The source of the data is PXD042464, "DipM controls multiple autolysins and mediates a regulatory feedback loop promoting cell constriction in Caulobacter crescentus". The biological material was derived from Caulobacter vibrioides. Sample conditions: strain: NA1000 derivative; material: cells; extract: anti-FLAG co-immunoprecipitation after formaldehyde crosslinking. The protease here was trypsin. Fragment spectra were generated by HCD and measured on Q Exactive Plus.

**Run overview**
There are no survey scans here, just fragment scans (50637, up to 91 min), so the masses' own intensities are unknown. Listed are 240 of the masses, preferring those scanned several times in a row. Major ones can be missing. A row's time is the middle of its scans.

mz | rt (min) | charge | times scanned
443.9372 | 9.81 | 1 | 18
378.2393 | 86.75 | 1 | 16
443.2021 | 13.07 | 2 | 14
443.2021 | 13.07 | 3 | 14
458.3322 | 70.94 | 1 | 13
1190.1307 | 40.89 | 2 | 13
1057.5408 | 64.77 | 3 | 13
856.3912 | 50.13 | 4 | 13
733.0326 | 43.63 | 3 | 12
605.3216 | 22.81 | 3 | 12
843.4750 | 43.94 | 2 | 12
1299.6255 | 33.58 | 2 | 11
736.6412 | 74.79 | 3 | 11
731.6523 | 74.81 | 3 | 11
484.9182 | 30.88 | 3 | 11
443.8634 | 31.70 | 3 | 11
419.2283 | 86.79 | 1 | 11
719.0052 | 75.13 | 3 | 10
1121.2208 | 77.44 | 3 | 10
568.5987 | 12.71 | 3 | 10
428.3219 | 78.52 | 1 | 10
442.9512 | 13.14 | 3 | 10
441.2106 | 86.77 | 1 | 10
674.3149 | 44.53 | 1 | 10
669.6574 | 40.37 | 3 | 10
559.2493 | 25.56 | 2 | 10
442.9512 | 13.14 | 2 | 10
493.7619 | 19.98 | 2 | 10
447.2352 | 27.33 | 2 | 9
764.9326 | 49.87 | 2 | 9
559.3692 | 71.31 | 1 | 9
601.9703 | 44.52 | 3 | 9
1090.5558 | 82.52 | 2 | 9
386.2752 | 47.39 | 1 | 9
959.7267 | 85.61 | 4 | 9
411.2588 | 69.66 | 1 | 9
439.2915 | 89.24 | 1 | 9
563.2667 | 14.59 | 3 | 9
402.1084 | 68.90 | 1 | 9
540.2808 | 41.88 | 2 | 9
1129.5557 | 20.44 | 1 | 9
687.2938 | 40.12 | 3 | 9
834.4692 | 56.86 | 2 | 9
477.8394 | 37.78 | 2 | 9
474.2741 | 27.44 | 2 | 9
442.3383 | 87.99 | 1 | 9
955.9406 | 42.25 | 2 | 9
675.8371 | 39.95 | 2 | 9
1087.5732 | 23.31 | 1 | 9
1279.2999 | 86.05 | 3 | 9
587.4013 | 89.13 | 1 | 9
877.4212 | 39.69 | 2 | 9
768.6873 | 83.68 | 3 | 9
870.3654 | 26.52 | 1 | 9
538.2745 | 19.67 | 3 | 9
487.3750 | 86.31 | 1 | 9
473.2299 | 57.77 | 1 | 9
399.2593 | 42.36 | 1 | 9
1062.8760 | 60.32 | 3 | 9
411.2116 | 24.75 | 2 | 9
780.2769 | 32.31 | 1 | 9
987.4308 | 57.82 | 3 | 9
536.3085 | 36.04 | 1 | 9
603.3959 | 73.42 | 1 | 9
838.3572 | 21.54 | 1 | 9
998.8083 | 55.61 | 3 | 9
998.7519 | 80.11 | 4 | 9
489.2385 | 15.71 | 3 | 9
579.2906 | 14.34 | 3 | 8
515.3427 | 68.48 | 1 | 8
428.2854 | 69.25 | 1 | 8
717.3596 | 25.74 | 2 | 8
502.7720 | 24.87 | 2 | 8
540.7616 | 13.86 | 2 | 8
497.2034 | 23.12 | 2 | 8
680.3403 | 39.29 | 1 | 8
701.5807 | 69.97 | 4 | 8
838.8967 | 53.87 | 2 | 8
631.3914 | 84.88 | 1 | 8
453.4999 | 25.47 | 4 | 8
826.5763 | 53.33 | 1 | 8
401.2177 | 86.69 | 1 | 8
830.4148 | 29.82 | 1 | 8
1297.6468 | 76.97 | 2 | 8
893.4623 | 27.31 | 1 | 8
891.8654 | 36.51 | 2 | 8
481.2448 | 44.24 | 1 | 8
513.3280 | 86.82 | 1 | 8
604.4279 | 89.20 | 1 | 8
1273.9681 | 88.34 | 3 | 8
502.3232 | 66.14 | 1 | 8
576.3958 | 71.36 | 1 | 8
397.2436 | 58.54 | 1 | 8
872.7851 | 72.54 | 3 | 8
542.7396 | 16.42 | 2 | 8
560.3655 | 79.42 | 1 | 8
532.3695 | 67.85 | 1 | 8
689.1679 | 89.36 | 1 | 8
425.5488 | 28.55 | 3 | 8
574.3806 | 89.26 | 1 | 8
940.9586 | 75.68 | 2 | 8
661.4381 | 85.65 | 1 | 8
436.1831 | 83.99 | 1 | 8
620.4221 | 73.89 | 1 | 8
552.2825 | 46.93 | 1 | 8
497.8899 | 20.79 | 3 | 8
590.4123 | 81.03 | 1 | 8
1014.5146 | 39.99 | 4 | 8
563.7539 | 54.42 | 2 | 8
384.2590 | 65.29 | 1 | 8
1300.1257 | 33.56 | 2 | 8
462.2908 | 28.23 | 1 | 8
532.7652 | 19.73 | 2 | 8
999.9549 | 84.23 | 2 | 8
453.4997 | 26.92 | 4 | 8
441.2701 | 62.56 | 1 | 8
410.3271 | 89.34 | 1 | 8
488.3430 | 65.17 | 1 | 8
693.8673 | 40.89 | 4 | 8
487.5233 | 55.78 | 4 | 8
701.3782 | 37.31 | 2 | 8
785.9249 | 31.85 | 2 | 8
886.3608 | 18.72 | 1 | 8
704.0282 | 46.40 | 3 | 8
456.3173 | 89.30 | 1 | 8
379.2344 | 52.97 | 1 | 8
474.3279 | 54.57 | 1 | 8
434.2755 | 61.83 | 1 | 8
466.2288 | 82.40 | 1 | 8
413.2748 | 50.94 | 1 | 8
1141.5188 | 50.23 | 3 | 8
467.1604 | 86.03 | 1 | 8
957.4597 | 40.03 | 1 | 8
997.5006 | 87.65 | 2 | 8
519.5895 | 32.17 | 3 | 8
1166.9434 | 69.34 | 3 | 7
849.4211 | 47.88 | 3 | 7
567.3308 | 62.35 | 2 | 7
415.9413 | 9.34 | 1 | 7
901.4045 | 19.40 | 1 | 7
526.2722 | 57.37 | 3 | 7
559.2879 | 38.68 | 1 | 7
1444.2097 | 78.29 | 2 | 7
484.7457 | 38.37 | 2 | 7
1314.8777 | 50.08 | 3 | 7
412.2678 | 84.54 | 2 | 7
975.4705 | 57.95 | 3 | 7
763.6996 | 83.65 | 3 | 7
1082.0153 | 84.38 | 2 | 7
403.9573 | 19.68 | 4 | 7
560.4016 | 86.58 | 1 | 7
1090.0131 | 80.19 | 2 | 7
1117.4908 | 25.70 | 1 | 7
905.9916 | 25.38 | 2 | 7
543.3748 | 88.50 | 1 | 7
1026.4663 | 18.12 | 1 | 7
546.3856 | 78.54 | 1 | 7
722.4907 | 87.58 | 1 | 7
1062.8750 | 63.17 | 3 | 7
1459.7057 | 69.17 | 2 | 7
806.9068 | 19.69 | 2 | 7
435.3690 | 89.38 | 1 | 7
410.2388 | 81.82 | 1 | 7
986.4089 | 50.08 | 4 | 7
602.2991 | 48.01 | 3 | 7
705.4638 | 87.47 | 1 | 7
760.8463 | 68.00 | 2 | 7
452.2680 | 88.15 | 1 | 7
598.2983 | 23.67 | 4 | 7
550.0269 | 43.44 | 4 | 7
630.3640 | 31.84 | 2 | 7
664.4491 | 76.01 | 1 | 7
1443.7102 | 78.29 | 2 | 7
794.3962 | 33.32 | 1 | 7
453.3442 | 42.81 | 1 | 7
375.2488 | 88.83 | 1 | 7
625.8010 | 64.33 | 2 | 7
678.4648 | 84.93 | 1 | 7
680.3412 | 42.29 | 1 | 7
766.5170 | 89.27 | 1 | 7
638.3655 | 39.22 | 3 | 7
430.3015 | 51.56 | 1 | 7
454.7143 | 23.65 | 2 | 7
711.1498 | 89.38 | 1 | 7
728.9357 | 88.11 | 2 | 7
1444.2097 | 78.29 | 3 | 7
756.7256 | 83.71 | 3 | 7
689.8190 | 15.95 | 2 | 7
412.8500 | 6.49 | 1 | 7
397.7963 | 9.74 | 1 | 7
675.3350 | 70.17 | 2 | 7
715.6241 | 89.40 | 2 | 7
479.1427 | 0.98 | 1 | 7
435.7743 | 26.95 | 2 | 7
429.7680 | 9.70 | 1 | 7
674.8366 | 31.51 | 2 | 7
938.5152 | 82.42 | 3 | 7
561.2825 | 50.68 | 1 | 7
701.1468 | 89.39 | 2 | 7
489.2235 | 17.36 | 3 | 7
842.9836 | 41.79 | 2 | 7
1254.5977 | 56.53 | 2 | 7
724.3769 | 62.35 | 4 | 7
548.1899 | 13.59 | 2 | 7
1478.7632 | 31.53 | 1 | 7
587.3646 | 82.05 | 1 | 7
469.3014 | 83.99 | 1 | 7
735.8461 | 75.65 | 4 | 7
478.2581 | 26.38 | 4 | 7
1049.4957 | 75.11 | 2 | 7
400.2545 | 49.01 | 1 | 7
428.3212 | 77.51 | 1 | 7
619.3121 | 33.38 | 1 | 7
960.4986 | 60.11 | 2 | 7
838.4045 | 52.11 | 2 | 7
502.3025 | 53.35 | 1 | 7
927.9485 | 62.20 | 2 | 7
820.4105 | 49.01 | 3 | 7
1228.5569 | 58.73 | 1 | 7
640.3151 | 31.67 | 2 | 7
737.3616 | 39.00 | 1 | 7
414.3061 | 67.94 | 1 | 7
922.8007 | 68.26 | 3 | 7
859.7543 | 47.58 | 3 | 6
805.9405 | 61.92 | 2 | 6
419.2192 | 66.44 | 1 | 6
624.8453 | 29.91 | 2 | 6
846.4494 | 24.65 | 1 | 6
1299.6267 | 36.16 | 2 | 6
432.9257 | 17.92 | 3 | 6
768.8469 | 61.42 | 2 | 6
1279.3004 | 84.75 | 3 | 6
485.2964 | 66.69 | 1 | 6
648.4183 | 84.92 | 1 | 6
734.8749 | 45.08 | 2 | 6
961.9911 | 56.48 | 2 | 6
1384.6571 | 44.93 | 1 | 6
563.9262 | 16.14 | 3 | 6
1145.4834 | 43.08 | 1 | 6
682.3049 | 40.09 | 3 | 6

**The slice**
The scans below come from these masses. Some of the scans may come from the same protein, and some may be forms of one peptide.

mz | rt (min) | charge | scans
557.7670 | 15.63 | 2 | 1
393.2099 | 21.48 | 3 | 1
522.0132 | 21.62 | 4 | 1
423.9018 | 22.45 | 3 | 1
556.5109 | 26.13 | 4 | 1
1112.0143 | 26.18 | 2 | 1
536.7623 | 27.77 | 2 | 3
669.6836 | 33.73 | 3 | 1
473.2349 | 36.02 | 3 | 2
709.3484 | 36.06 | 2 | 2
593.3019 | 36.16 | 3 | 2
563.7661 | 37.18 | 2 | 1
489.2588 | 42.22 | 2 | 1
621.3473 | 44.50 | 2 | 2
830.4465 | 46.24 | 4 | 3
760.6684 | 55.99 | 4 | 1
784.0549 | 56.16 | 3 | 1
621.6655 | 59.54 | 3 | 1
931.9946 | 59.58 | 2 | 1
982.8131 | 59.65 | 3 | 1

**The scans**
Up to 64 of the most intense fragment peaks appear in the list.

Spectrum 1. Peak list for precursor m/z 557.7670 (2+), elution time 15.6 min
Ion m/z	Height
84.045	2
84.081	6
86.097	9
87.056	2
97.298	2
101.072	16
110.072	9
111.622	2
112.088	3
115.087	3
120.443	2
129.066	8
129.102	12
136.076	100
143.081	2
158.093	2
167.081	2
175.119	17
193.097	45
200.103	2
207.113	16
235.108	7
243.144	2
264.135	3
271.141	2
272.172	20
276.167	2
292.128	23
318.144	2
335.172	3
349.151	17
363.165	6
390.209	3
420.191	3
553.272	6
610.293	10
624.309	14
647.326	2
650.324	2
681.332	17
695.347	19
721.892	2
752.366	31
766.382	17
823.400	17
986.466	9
Annotated peaks:
y_1 +R 175.119
y_2 +T 276.167
y_7 823.400
y_8 +Y 986.466
b_2 +QY 292.128
y_1-NH3 158.093
a_1 101.072
a_2 264.135
Q-NH3 immonium 84.045
L/I immonium 86.097
R-NH3 immonium 112.088
Y immonium 136.076
Interpretation: QYLDTM[+15.9949]ATR
Chance of being right: 90%
Protein: RNA polymerase sigma factor (CCNA_01390, A0A0H3C7Z4)

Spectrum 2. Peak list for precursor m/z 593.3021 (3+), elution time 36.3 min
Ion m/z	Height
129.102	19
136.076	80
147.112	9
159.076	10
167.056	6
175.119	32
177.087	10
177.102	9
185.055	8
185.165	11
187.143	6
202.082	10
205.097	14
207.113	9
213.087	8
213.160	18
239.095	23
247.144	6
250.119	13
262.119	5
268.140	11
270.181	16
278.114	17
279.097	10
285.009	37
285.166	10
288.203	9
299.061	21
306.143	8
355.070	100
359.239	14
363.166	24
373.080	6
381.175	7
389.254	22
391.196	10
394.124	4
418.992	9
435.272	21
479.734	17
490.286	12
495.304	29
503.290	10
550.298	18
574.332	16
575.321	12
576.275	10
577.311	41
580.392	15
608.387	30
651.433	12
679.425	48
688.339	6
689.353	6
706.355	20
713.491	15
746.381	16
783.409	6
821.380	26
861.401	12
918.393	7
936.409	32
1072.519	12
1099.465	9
Annotated peaks:
y_1 +R 175.119
y_2 +I 288.203
y_3 +A 359.239
y_5 +SM 577.311
y_6 +E 706.355
y_7 +D 821.380
y_8 +D 936.409
y_9 +Y 1099.465
b_2 +QR 285.166
b_4 +PL 495.304
b_5 +I 608.387
b_6 +A 679.425
y_6-H2O 688.339
y_8-H2O 918.393
b_2-NH3 268.140
a_5 580.392
a_6 651.433
internal YDD 394.124
Y immonium 136.076
Interpretation: QRPLIAYDDESMAIR
Chance of being right: 99%
Protein: Methyltransferase (CCNA_01056, A0A0H3C6D5)

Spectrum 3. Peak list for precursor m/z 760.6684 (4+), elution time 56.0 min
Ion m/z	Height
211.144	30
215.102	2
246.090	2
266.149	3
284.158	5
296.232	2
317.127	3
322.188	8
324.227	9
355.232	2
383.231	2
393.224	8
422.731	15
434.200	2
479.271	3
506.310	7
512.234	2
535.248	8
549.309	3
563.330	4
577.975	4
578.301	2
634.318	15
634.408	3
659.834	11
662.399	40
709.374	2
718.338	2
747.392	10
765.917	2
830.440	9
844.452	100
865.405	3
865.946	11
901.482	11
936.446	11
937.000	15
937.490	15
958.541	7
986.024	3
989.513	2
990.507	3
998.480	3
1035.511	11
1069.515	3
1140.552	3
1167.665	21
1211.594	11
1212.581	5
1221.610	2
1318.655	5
Annotated peaks:
y_4 434.200
y_5 +T 535.248
y_6 +V 634.318
y_7 +I 747.392
y_8 +P 844.452
y_8 2+ 422.731
y_9 2+ +I 479.271
y_11 +PL 1167.665
b_3 +IAH 322.188
b_4 +A 393.224
b_5 +L 506.310
b_6 +G 563.330
b_7 +V 662.399
b_11 958.541
b_15 2+ 709.374
b_16 2+ +I 765.917
b_17 2+ +E 830.440
b_18 2+ +A 865.946
b_19 2+ +A 901.482
b_20 2+ +A 937.000
a_7 634.408
internal PL 211.144
internal PLI 324.227
Interpretation: IAHALGVPAGASKDEIEAAAPLIPIVTSGDR
Chance of being right: 99%
Protein: Porphobilinogen deaminase (hemC, B8GXG1)
Likely co-fragmented peptide: TTPSVVAFLEDGER, 2+, precursor 760.88. Ions: y_6 718.338, y_7 865.405, y_8 936.446, y_9 1035.511, y_11 1221.610

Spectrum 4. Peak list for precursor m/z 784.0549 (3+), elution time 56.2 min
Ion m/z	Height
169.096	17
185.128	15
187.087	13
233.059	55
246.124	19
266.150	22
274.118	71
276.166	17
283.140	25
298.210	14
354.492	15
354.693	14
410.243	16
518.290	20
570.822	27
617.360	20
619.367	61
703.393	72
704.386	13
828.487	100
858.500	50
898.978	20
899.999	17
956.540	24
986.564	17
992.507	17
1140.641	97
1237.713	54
Annotated peaks:
y_2 +TR 276.166
y_4 +IE 518.290
y_5 +V 617.360
y_8 +GAL 858.500
y_9 +Q 986.564
y_11 +PG 1140.641
y_11 2+ 570.822
y_14 2+ +PPA 703.393
b_2 +SW 274.118
a_2 246.124
internal PA 169.096
internal AL 185.128
internal PPA 266.150
internal PGQ 283.140
Interpretation: SWLDPDAC[+57.0215]PPAPGQGALVIETR
Chance of being right: 90%
Protein: Porphobilinogen deaminase (hemC, B8GXG1)

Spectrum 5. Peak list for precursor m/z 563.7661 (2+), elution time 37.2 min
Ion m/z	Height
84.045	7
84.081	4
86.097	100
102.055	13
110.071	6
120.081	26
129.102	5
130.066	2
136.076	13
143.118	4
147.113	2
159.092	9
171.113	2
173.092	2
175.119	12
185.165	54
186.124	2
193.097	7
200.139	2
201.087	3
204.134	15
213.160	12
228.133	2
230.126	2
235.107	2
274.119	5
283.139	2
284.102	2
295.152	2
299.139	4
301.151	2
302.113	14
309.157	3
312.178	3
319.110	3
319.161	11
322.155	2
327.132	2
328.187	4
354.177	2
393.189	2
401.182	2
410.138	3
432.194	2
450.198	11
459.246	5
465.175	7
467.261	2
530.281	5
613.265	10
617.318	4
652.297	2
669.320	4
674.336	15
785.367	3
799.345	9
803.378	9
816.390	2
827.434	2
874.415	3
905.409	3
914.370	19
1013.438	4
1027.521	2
Annotated peaks:
y_1 +K 147.113
y_2 +G 204.134
y_3 +D 319.161
y_4 +M 450.198
y_5 +Y 613.265
y_6 +W 799.345
y_7 +D 914.370
y_8 +V 1013.438
b_2 +IV 213.160
b_3 +D 328.187
y_1-H2O 129.102
y_2-H2O 186.124
y_3-H2O 301.151
y_4-H2O 432.194
a_2 185.165
internal DW-CO 274.119
internal DW 302.113
internal VDW 401.182
internal YMD 410.138
internal DWY 465.175
K-NH3 immonium 84.081
L/I immonium 86.097
Y immonium 136.076
W immonium 159.092
Interpretation: IVDWYMDGK
Chance of being right: 99%
Protein: S-(hydroxymethyl)glutathione dehydrogenase (CCNA_02601, A0A0H3CCJ0)

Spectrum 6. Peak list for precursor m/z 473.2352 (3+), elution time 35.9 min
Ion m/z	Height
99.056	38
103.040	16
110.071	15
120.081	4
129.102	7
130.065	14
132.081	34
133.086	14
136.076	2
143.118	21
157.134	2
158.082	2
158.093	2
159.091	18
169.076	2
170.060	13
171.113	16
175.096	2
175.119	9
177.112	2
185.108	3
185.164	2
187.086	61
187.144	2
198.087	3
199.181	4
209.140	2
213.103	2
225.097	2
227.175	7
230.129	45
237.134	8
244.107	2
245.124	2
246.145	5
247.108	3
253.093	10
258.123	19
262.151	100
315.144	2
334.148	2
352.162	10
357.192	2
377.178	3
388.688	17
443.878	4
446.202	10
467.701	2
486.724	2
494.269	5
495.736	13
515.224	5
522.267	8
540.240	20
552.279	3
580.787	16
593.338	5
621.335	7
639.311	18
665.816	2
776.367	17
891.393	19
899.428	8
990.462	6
Annotated peaks:
y_1 +R 175.119
y_2 +S 262.151
y_3 +D 377.178
y_4 +Y 540.240
y_5 +V 639.311
y_6 +H 776.367
y_6 2+ 388.688
y_7 +D 891.393
y_7 2+ 446.202
y_8 +V 990.462
y_8 2+ 495.736
y_9 2+ +L 552.279
y_10 2+ +G 580.787
b_2 +AW 258.123
b_3 +G 315.144
y_1-NH3 158.093
y_2-NH3 245.124
a_2 230.129
internal GL-CO 143.118
internal GL 171.113
internal HV-CO 209.140
internal DH-CO 225.097
internal HV 237.134
internal WG 244.107
internal DH 253.093
internal VDH 352.162
internal WGL 357.192
internal DHVY 515.224
H immonium 110.071
Y immonium 136.076
W immonium 159.091
Interpretation: AWGLVDHVYDSR
Chance of being right: 99%
Protein: ATP-dependent Clp protease proteolytic subunit (clpP, B8GX16)

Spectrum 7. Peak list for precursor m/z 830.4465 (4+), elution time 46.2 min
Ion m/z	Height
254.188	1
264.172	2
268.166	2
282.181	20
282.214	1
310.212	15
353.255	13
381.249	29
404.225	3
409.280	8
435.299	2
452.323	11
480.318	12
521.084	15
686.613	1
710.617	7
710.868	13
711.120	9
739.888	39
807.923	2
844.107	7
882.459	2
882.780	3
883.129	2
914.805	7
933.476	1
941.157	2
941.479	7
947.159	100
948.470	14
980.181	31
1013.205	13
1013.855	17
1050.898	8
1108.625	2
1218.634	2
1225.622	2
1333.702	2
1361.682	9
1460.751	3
Annotated peaks:
y_4 404.225
y_11 1225.622
y_13 2+ +PR 739.888
y_23 3+ 844.107
y_24 3+ +D 882.459
y_25 3+ +P 914.805
y_26 3+ +P 947.159
y_27 3+ +V 980.181
y_28 3+ +V 1013.205
y_29 3+ +L 1050.898
b_3 +APL 282.181
b_4 +V 381.249
b_5 +V 480.318
y_13-H2O 1460.751
b_3-H2O 264.172
a_3 254.188
a_4 353.255
a_5 452.323
internal PLV 310.212
internal PLVV 409.280
Interpretation: APLVVPPDYALRPPAPGEPRPQELQPESAAR
Chance of being right: 90%
Protein: Beta-barrel assembly machine (BAM) protein BamF (bamF, A0A0H3C6G4)

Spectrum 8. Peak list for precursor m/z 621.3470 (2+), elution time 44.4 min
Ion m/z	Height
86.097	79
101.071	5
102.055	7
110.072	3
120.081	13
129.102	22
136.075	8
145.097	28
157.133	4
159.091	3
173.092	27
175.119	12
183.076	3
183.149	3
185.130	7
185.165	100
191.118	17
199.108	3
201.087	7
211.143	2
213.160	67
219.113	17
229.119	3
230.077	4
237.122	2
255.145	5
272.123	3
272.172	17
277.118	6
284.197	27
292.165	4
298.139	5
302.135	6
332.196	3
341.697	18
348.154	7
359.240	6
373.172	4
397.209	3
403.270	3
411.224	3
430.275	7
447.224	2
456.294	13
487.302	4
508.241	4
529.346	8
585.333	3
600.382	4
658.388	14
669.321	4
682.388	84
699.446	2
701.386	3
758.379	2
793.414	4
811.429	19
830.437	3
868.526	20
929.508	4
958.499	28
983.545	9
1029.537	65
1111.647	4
Annotated peaks:
y_1 +R 175.119
y_2 +P 272.172
y_4 +AI 456.294
y_5 +E 585.333
y_6 +P 682.388
y_6 2+ 341.697
y_7 +E 811.429
y_8 +F 958.499
y_9 +A 1029.537
b_2 +VI 213.160
b_3 +A 284.197
y_2-NH3 255.145
y_7-H2O 793.414
y_7-H2O 2+ 397.209
a_2 185.165
internal IA-CO 157.133
internal EA-CO 173.092
internal EA-H2O 183.076
internal IP-CO 183.149
internal IA 185.130
internal AF-CO 191.118
internal EA 201.087
internal IP 211.143
internal AF 219.113
internal FE 277.118
internal PEA 298.139
internal IAF 332.196
internal AFE 348.154
internal PEAI 411.224
L/I immonium 86.097
E immonium 102.055
F immonium 120.081
Interpretation: VIAFEPEAIPR
Chance of being right: 99%
Protein: Methyltransferase (CCNA_01056, A0A0H3C6D5)

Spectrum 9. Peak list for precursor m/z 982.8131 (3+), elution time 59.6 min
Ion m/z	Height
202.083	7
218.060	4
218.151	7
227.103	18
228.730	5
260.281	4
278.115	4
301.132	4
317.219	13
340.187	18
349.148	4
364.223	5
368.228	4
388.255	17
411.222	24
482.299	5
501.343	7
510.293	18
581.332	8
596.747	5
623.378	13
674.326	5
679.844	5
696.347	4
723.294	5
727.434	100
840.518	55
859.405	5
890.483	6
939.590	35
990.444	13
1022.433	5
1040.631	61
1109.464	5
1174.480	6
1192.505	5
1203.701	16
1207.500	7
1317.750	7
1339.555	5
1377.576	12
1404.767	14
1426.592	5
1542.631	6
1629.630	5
Annotated peaks:
y_2 +AK 218.151
y_3 +V 317.219
y_4 +A 388.255
y_5 +I 501.343
y_7 +PE 727.434
y_7 2+ 364.223
y_8 +L 840.518
y_9 +V 939.590
y_10 +T 1040.631
y_11 +Y 1203.701
y_12 +N 1317.750
y_13 +S 1404.767
b_6 696.347
b_7 +Y 859.405
b_8 +M 990.444
b_10 +GC[+57.0215] 1207.500
b_13 +STF 1542.631
b_12-H2O 1377.576
internal SN 202.083
internal GC[+57.0215] 218.060
internal PE 227.103
internal NY 278.115
internal YH 301.132
internal LPE 340.187
internal FSN 349.148
internal PEIA 411.222
internal PEIAV 510.293
internal PEIAVA 581.332
internal PIYHY 674.326
Interpretation: GQPIYHYMGC[+57.0215]STFSNYTVLPEIAVAK
Chance of being right: 99%
Protein: S-(hydroxymethyl)glutathione dehydrogenase (CCNA_02601, A0A0H3CCJ0)

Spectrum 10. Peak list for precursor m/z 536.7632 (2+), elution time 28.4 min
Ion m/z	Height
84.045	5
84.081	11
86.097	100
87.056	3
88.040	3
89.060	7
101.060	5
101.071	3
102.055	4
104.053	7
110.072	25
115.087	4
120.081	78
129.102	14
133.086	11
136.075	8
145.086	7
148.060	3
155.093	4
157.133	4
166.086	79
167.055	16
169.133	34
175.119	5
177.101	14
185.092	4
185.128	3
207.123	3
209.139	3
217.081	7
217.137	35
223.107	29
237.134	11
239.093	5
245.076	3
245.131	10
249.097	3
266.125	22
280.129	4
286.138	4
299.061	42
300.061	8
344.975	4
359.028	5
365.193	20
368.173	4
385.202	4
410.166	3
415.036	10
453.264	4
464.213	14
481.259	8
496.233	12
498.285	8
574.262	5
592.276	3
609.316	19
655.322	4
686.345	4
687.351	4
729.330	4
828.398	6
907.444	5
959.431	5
Annotated peaks:
y_1 +F 166.086
y_2 +G 223.107
y_3 +G 280.129
y_5 +PS 464.213
y_6 +Q 592.276
y_7 +H 729.330
y_8 +V 828.398
y_9 +M 959.431
b_2 +IM 245.131
b_4 +VH 481.259
b_5 +Q 609.316
b_9 907.444
y_6-H2O 574.262
a_2 217.137
a_4 453.264
internal PS 185.092
internal VH-CO 209.139
internal VH 237.134
internal HQ 266.125
internal VHQ 365.193
internal MVH 368.173
internal MVHQ 496.233
Q-NH3 immonium 84.045
L/I immonium 86.097
Q immonium 101.071
M immonium 104.053
H immonium 110.072
F immonium 120.081
Interpretation: IMVHQPSGGF
Chance of being right: 90%
Protein: ATP-dependent Clp protease proteolytic subunit (clpP, B8GX16)

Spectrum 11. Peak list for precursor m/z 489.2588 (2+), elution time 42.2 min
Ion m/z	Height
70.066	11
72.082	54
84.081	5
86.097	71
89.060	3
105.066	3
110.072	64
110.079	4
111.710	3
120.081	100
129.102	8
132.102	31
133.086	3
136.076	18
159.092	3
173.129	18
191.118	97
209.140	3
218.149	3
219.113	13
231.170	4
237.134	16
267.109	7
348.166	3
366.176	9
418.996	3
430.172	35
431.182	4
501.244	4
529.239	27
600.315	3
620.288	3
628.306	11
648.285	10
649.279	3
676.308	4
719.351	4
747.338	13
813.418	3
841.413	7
Annotated peaks: -
Interpretation: unknown

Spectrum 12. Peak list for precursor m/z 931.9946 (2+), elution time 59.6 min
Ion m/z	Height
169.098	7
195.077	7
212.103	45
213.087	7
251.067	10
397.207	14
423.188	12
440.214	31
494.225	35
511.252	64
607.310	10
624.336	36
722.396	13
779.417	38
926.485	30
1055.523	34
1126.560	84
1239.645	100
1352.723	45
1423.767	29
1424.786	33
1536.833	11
Annotated peaks:
y_6 722.396
y_7 +G 779.417
y_8 +F 926.485
y_9 +E 1055.523
y_10 +A 1126.560
y_11 +I 1239.645
y_12 +I 1352.723
y_13 +A 1423.767
b_2 +NP 212.103
b_4 +DL 440.214
b_5 +A 511.252
b_6 +I 624.336
b_2-NH3 195.077
b_4-NH3 423.188
b_5-NH3 494.225
b_6-NH3 607.310
internal PD 213.087
internal PDLA 397.207
Interpretation: NPDLAIIAEFGPEHLAR
Chance of being right: 99%
Protein: Methyltransferase (CCNA_01056, A0A0H3C6D5)

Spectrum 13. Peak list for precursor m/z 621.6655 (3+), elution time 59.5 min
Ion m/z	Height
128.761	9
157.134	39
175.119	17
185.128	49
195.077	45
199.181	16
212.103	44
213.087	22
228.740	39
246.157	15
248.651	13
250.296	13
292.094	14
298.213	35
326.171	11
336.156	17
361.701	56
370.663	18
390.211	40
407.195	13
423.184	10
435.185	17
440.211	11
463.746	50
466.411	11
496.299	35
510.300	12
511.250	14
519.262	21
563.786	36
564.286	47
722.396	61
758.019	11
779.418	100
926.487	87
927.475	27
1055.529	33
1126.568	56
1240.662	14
Same neutral mass as scan 12, in a different charge state and at about the same time. Shared peaks include scan 12's b_2, b_4, b_5, y_6, y_7, y_8, y_9 and y_10.
Annotated peaks:
y_1 +R 175.119
y_2 +A 246.157
y_4 +HL 496.299
y_4 2+ 248.651
y_6 +PE 722.396
y_6 2+ 361.701
y_7 +G 779.418
y_7 2+ 390.211
y_8 +F 926.487
y_8 2+ 463.746
y_9 +E 1055.529
y_10 +A 1126.568
y_10 2+ 563.786
b_2 +NP 212.103
b_4 +DL 440.211
b_5 +A 511.250
y_9-H2O 2+ 519.262
b_2-NH3 195.077
b_4-NH3 423.184
internal LA-CO 157.134
internal LA 185.128
internal PD 213.087
internal LAI 298.213
internal PDL 326.171
y_10 2+ iso1 564.286
Interpretation: NPDLAIIAEFGPEHLAR
Chance of being right: 99%
Protein: Methyltransferase (CCNA_01056, A0A0H3C6D5)

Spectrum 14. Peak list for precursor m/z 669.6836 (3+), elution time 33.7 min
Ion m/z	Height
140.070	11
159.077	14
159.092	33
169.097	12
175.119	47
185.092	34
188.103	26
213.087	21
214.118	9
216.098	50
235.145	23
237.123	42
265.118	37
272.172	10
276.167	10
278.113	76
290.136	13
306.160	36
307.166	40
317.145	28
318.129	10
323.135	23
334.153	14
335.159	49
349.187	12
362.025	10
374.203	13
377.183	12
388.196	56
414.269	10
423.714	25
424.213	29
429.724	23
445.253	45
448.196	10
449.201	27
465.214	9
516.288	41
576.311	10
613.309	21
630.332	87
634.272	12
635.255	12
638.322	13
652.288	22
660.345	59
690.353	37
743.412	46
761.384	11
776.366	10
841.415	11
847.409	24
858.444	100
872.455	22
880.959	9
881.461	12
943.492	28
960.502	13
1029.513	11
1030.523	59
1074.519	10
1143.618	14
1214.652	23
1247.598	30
Annotated peaks:
y_1 +R 175.119
y_4 +AQA 445.253
y_5 +A 516.288
y_6 +N 630.332
y_7 +L 743.412
y_8 +E 872.455
y_9 +A 943.492
y_10 +S 1030.523
y_11 +L 1143.618
y_12 +A 1214.652
b_17 2+ 881.461
y_6-NH3 613.309
y_17-NH3 2+ 880.959
b_2-NH3 213.087
b_6-H2O 638.322
b_7-NH3 776.366
b_7-H2O 2+ 388.196
b_8-NH3 847.409
b_8-H2O 2+ 423.714
b_8-NH3 2+ 424.213
b_9-NH3 960.502
b_12-NH3 1247.598
Interpretation: QTQGQLHALSAELNAAQAR
Chance of being right: 99%
Protein: Methyltransferase (CCNA_01056, A0A0H3C6D5)

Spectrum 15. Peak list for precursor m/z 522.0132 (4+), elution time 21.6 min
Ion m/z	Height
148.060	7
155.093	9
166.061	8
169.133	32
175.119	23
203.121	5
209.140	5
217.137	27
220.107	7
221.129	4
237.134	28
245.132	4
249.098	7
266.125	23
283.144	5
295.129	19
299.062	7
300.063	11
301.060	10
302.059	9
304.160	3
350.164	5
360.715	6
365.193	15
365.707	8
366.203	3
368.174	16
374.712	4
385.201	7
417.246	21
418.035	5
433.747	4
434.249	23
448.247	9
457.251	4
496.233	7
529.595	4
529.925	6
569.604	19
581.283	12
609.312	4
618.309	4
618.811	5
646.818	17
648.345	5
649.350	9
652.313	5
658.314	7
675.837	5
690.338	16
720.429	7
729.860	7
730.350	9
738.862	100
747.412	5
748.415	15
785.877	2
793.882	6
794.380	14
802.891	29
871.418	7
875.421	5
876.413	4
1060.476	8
Annotated peaks:
y_1 +R 175.119
y_2 +E 304.160
y_3 +I 417.246
y_6 +ASD 690.338
y_8 +GQ 875.421
y_11 2+ +GFR 618.309
y_12 2+ +G 646.818
y_14 2+ +PS 738.862
y_15 2+ +Q 802.891
y_16 2+ +H 871.418
y_16 3+ 581.283
b_2 +IM 245.132
b_5 +VHQ 609.312
y_14-H2O 2+ 729.860
y_14-NH3 2+ 730.350
y_15-H2O 2+ 793.882
y_15-NH3 2+ 794.380
a_2 217.137
internal VH-CO 209.140
internal VH 237.134
internal HQ 266.125
internal VHQ 365.193
internal MVH 368.174
internal MVHQ 496.233
y_11 2+ iso1 618.811
Interpretation: IMVHQPSGGFRGQASDIER
Chance of being right: 99%
Protein: ATP-dependent Clp protease proteolytic subunit (clpP, B8GX16)

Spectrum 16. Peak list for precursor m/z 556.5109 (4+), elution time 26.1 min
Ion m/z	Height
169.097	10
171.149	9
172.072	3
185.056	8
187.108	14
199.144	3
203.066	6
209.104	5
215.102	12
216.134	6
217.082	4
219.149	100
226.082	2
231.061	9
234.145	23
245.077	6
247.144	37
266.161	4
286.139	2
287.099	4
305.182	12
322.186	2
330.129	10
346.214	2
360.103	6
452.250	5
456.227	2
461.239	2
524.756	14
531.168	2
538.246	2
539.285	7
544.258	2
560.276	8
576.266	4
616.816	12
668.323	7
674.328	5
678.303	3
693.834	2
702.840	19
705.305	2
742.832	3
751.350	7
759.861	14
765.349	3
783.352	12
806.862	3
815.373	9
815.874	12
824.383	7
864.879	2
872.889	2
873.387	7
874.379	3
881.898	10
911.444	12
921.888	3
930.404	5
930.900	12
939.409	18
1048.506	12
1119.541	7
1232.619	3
Annotated peaks:
y_2 +SK 234.145
y_3 +A 305.182
y_4 +F 452.250
y_5 +S 539.285
y_6 +E 668.323
y_7 +D 783.352
y_8 +K 911.444
y_8 2+ 456.227
y_9 +H 1048.506
y_9 2+ 524.756
y_10 +A 1119.541
y_10 2+ 560.276
y_11 +L 1232.619
y_11 2+ 616.816
y_12 2+ +D 674.328
y_13 2+ +G 702.840
y_14 2+ +N 759.861
y_15 2+ +E 824.383
y_16 2+ +D 881.898
y_17 2+ +D 939.409
b_2 +FV 247.144
b_3 +V 346.214
b_4 +D 461.239
b_5 +D 576.266
b_6 +E 705.305
y_2-H2O 216.134
y_13-H2O 2+ 693.834
y_14-NH3 2+ 751.350
y_15-H2O 2+ 815.373
y_15-NH3 2+ 815.874
y_16-H2O 2+ 872.889
y_16-NH3 2+ 873.387
y_17-H2O 2+ 930.404
y_17-NH3 2+ 930.900
a_2 219.149
internal VV-CO 171.149
internal NG 172.072
internal VD-CO 187.108
internal VV 199.144
internal DD-CO 203.066
internal AH 209.104
internal VD 215.102
internal ES 217.082
internal DD 231.061
internal DE 245.077
internal HK 266.161
internal GDL 286.139
internal NGD 287.099
internal LAH 322.186
internal VDD 330.129
internal DDE 360.103
Interpretation: FVVDDENGDLAHKDESFASK
Chance of being right: 99%
Protein: Beta-barrel assembly machine (BAM) protein BamF (bamF, A0A0H3C6G4)

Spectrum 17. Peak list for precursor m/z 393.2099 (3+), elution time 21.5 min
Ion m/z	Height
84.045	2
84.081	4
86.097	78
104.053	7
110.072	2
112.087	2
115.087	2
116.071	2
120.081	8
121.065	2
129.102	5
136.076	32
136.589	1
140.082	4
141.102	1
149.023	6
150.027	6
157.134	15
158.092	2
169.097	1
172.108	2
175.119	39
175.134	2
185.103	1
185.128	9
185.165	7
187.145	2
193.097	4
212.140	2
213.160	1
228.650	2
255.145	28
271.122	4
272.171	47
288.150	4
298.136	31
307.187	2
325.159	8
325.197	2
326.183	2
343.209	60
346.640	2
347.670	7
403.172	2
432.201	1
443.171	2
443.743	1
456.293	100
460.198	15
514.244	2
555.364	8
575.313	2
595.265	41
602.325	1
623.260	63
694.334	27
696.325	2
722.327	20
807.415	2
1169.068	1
Annotated peaks:
y_1 +R 175.119
y_2 +P 272.171
y_2 2+ 136.589
y_3 +A 343.209
y_3 2+ 172.108
y_4 +L 456.293
y_4 2+ 228.650
y_5 +V 555.364
b_2 +MR 288.150
b_3 +D 403.172
b_4 +G 460.198
b_5 +Y 623.260
b_6 +V 722.327
y_1-NH3 158.092
y_2-NH3 255.145
y_3-H2O 325.197
y_3-NH3 326.183
b_2-NH3 271.122
b_4-NH3 443.171
a_4 432.201
a_5 595.265
a_6 694.334
internal AP-CO 141.102
internal LA-CO 157.134
internal AP 169.097
internal LA 185.128
internal VL-CO 185.165
internal VL 213.160
L/I immonium 86.097
M immonium 104.053
R-NH3 immonium 112.087
Y immonium 136.076
Interpretation: MRDGYVLAPR
Chance of being right: 99%
Protein: Methyltransferase (CCNA_01056, A0A0H3C6D5)

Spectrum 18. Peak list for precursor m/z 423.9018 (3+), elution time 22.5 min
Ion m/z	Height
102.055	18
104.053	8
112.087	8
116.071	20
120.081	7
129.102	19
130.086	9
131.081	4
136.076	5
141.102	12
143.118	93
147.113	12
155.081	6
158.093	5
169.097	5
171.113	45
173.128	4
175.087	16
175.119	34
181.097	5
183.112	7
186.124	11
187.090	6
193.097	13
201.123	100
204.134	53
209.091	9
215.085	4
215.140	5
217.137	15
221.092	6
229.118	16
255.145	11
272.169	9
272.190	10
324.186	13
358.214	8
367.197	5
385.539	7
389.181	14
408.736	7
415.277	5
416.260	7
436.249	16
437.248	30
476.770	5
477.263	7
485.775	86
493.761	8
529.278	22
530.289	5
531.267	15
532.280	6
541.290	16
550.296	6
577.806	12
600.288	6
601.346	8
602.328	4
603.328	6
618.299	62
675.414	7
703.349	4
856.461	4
Annotated peaks:
y_1 +R 175.119
y_4 2+ +VLR 272.190
y_6 2+ +GD 358.214
y_7 2+ +T 408.736
y_8 2+ +G 437.248
y_9 2+ +P 485.775
y_9 3+ 324.186
y_10 2+ +E 550.296
y_10 3+ 367.197
b_2 +GL 171.113
y_1-NH3 158.093
y_8-NH3 856.461
y_9-H2O 2+ 476.770
y_9-NH3 2+ 477.263
y_10-H2O 2+ 541.290
a_2 143.118
E immonium 102.055
R-NH3 immonium 112.087
Interpretation: GLEPGTGDVLRR
Chance of being right: 99%
Protein: Methyltransferase (CCNA_01056, A0A0H3C6D5)

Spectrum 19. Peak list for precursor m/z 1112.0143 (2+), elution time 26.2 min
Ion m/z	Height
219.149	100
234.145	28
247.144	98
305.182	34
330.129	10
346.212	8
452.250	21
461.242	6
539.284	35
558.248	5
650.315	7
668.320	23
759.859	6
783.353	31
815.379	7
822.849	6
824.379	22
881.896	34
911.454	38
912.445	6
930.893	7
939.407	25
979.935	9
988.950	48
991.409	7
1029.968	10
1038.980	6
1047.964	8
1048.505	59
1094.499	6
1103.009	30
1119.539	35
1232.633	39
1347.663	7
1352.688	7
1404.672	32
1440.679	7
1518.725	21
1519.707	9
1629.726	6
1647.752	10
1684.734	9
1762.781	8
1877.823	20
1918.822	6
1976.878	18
Same neutral mass as scan 16, at another charge and at about the same time. Recurring here: scan 16's y_8, y_9, y_10, y_11, y_14 2+, y_15 2+, y_16 2+ and y_17 2+.
Annotated peaks:
y_2 +SK 234.145
y_3 +A 305.182
y_4 +F 452.250
y_5 +S 539.284
y_6 +E 668.320
y_7 +D 783.353
y_8 +K 911.454
y_9 +H 1048.505
y_10 +A 1119.539
y_11 +L 1232.633
y_12 +D 1347.663
y_13 +G 1404.672
y_14 +N 1518.725
y_14 2+ 759.859
y_15 +E 1647.752
y_15 2+ 824.379
y_16 +D 1762.781
y_16 2+ 881.896
y_17 +D 1877.823
y_17 2+ 939.407
y_18 +V 1976.878
y_18 2+ 988.950
b_2 +FV 247.144
b_3 +V 346.212
b_4 +D 461.242
b_9 991.409
b_13 1440.679
b_15 +DE 1684.734
b_17 +SF 1918.822
b_19 2+ +AS 1038.980
y_6-H2O 650.315
y_15-H2O 1629.726
y_15-H2O 2+ 815.379
y_17-NH3 2+ 930.893
y_18-H2O 2+ 979.935
b_5-H2O 558.248
b_19-H2O 2+ 1029.968
a_2 219.149
precursor-H2O 2+ 1103.009
internal VDD 330.129
Interpretation: FVVDDENGDLAHKDESFASK
Chance of being right: 99%
Protein: Beta-barrel assembly machine (BAM) protein BamF (bamF, A0A0H3C6G4)

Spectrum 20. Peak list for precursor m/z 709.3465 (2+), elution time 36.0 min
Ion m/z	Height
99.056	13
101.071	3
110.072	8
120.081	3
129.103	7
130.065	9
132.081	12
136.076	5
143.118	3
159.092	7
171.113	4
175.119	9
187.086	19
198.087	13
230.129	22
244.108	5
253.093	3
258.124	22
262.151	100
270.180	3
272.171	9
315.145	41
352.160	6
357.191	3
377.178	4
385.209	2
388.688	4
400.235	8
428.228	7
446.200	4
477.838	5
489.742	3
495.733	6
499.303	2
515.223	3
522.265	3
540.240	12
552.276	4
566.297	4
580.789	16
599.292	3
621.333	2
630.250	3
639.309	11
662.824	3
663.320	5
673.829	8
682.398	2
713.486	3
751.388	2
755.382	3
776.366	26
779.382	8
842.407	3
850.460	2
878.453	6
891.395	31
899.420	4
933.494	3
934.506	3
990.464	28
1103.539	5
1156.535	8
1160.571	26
Same neutral mass as scan 6, at another charge and at about the same time. The peaks in common include that scan's y_6, y_6 2+, y_7, y_7 2+, y_8, y_8 2+, y_9 2+ and y_10 2+.
Annotated peaks:
y_1 +R 175.119
y_2 +S 262.151
y_3 +D 377.178
y_4 +Y 540.240
y_5 +V 639.309
y_6 +H 776.366
y_6 2+ 388.688
y_7 +D 891.395
y_7 2+ 446.200
y_8 +V 990.464
y_8 2+ 495.733
y_9 +L 1103.539
y_9 2+ 552.276
y_10 +G 1160.571
y_10 2+ 580.789
y_11 2+ +W 673.829
b_2 +AW 258.124
b_3 +G 315.145
b_4 +L 428.228
b_7 +VDH 779.382
b_8 +V 878.453
b_10 +YD 1156.535
a_2 230.129
a_4 400.235
a_7 751.388
a_8 850.460
internal GL-CO 143.118
internal GL 171.113
internal WG 244.108
internal DH 253.093
internal GLV 270.180
internal VDH 352.160
internal WGL 357.191
internal GLVD 385.209
internal DHVY 515.223
H immonium 110.072
Y immonium 136.076
W immonium 159.092
Interpretation: AWGLVDHVYDSR
Chance of being right: 99%
Protein: ATP-dependent Clp protease proteolytic subunit (clpP, B8GX16)

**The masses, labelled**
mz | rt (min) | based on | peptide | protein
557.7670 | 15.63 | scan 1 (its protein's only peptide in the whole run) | QYLDTM[+15.9949]ATR | RNA polymerase sigma factor (A0A0H3C7Z4) (rests on one peptide)
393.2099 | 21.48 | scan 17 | MRDGYVLAPR | Methyltransferase (A0A0H3C6D5)
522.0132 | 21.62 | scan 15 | IMVHQPSGGFRGQASDIER | clpP
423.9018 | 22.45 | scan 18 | GLEPGTGDVLRR | Methyltransferase (A0A0H3C6D5)
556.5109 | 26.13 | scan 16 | FVVDDENGDLAHKDESFASK | bamF
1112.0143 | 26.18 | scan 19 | FVVDDENGDLAHKDESFASK | bamF
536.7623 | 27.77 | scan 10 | IMVHQPSGGF | clpP
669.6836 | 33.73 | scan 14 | QTQGQLHALSAELNAAQAR | Methyltransferase (A0A0H3C6D5)
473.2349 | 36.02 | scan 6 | AWGLVDHVYDSR | clpP
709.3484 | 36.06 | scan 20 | AWGLVDHVYDSR | clpP
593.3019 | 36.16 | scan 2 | QRPLIAYDDESMAIR | Methyltransferase (A0A0H3C6D5)
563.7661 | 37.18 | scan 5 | IVDWYMDGK | S-(hydroxymethyl)glutathione dehydrogenase (A0A0H3CCJ0)
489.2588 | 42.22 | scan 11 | unlabelled | -
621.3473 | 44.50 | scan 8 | VIAFEPEAIPR | Methyltransferase (A0A0H3C6D5)
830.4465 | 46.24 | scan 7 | APLVVPPDYALRPPAPGEPRPQELQPESAAR | bamF
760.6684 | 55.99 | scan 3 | IAHALGVPAGASKDEIEAAAPLIPIVTSGDR | hemC
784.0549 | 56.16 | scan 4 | SWLDPDAC[+57.0215]PPAPGQGALVIETR | hemC
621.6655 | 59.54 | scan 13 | NPDLAIIAEFGPEHLAR | Methyltransferase (A0A0H3C6D5)
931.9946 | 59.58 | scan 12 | NPDLAIIAEFGPEHLAR | Methyltransferase (A0A0H3C6D5)
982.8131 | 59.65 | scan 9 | GQPIYHYMGC[+57.0215]STFSNYTVLPEIAVAK | S-(hydroxymethyl)glutathione dehydrogenase (A0A0H3CCJ0)

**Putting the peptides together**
- Scans 2, 8, 12, 13, 14, 17 and 18: 6 peptides of Methyltransferase (CCNA_01056, A0A0H3C6D5). These scans cover residues 77-95, 170-194, 210-221, 253-263 and 358-374 of its 435 residues.
- Scans 3 and 4: 2 peptides of Porphobilinogen deaminase (hemC, B8GXG1). These scans cover residues 28-58 and 196-217 of its 322 residues.
- Scans 5 and 9: 2 peptides of S-(hydroxymethyl)glutathione dehydrogenase (CCNA_02601, A0A0H3CCJ0). These scans cover residues 129-154 and 326-334 of its 369 residues.
- Scans 6, 10, 15 and 20: 3 peptides of ATP-dependent Clp protease proteolytic subunit (clpP, B8GX16). These scans cover residues 128-146 and 190-201 of its 209 residues.
- Scans 7, 16 and 19: 2 peptides of Beta-barrel assembly machine (BAM) protein BamF (bamF, A0A0H3C6G4). These scans cover residues 46-76 and 110-129 of its 189 residues.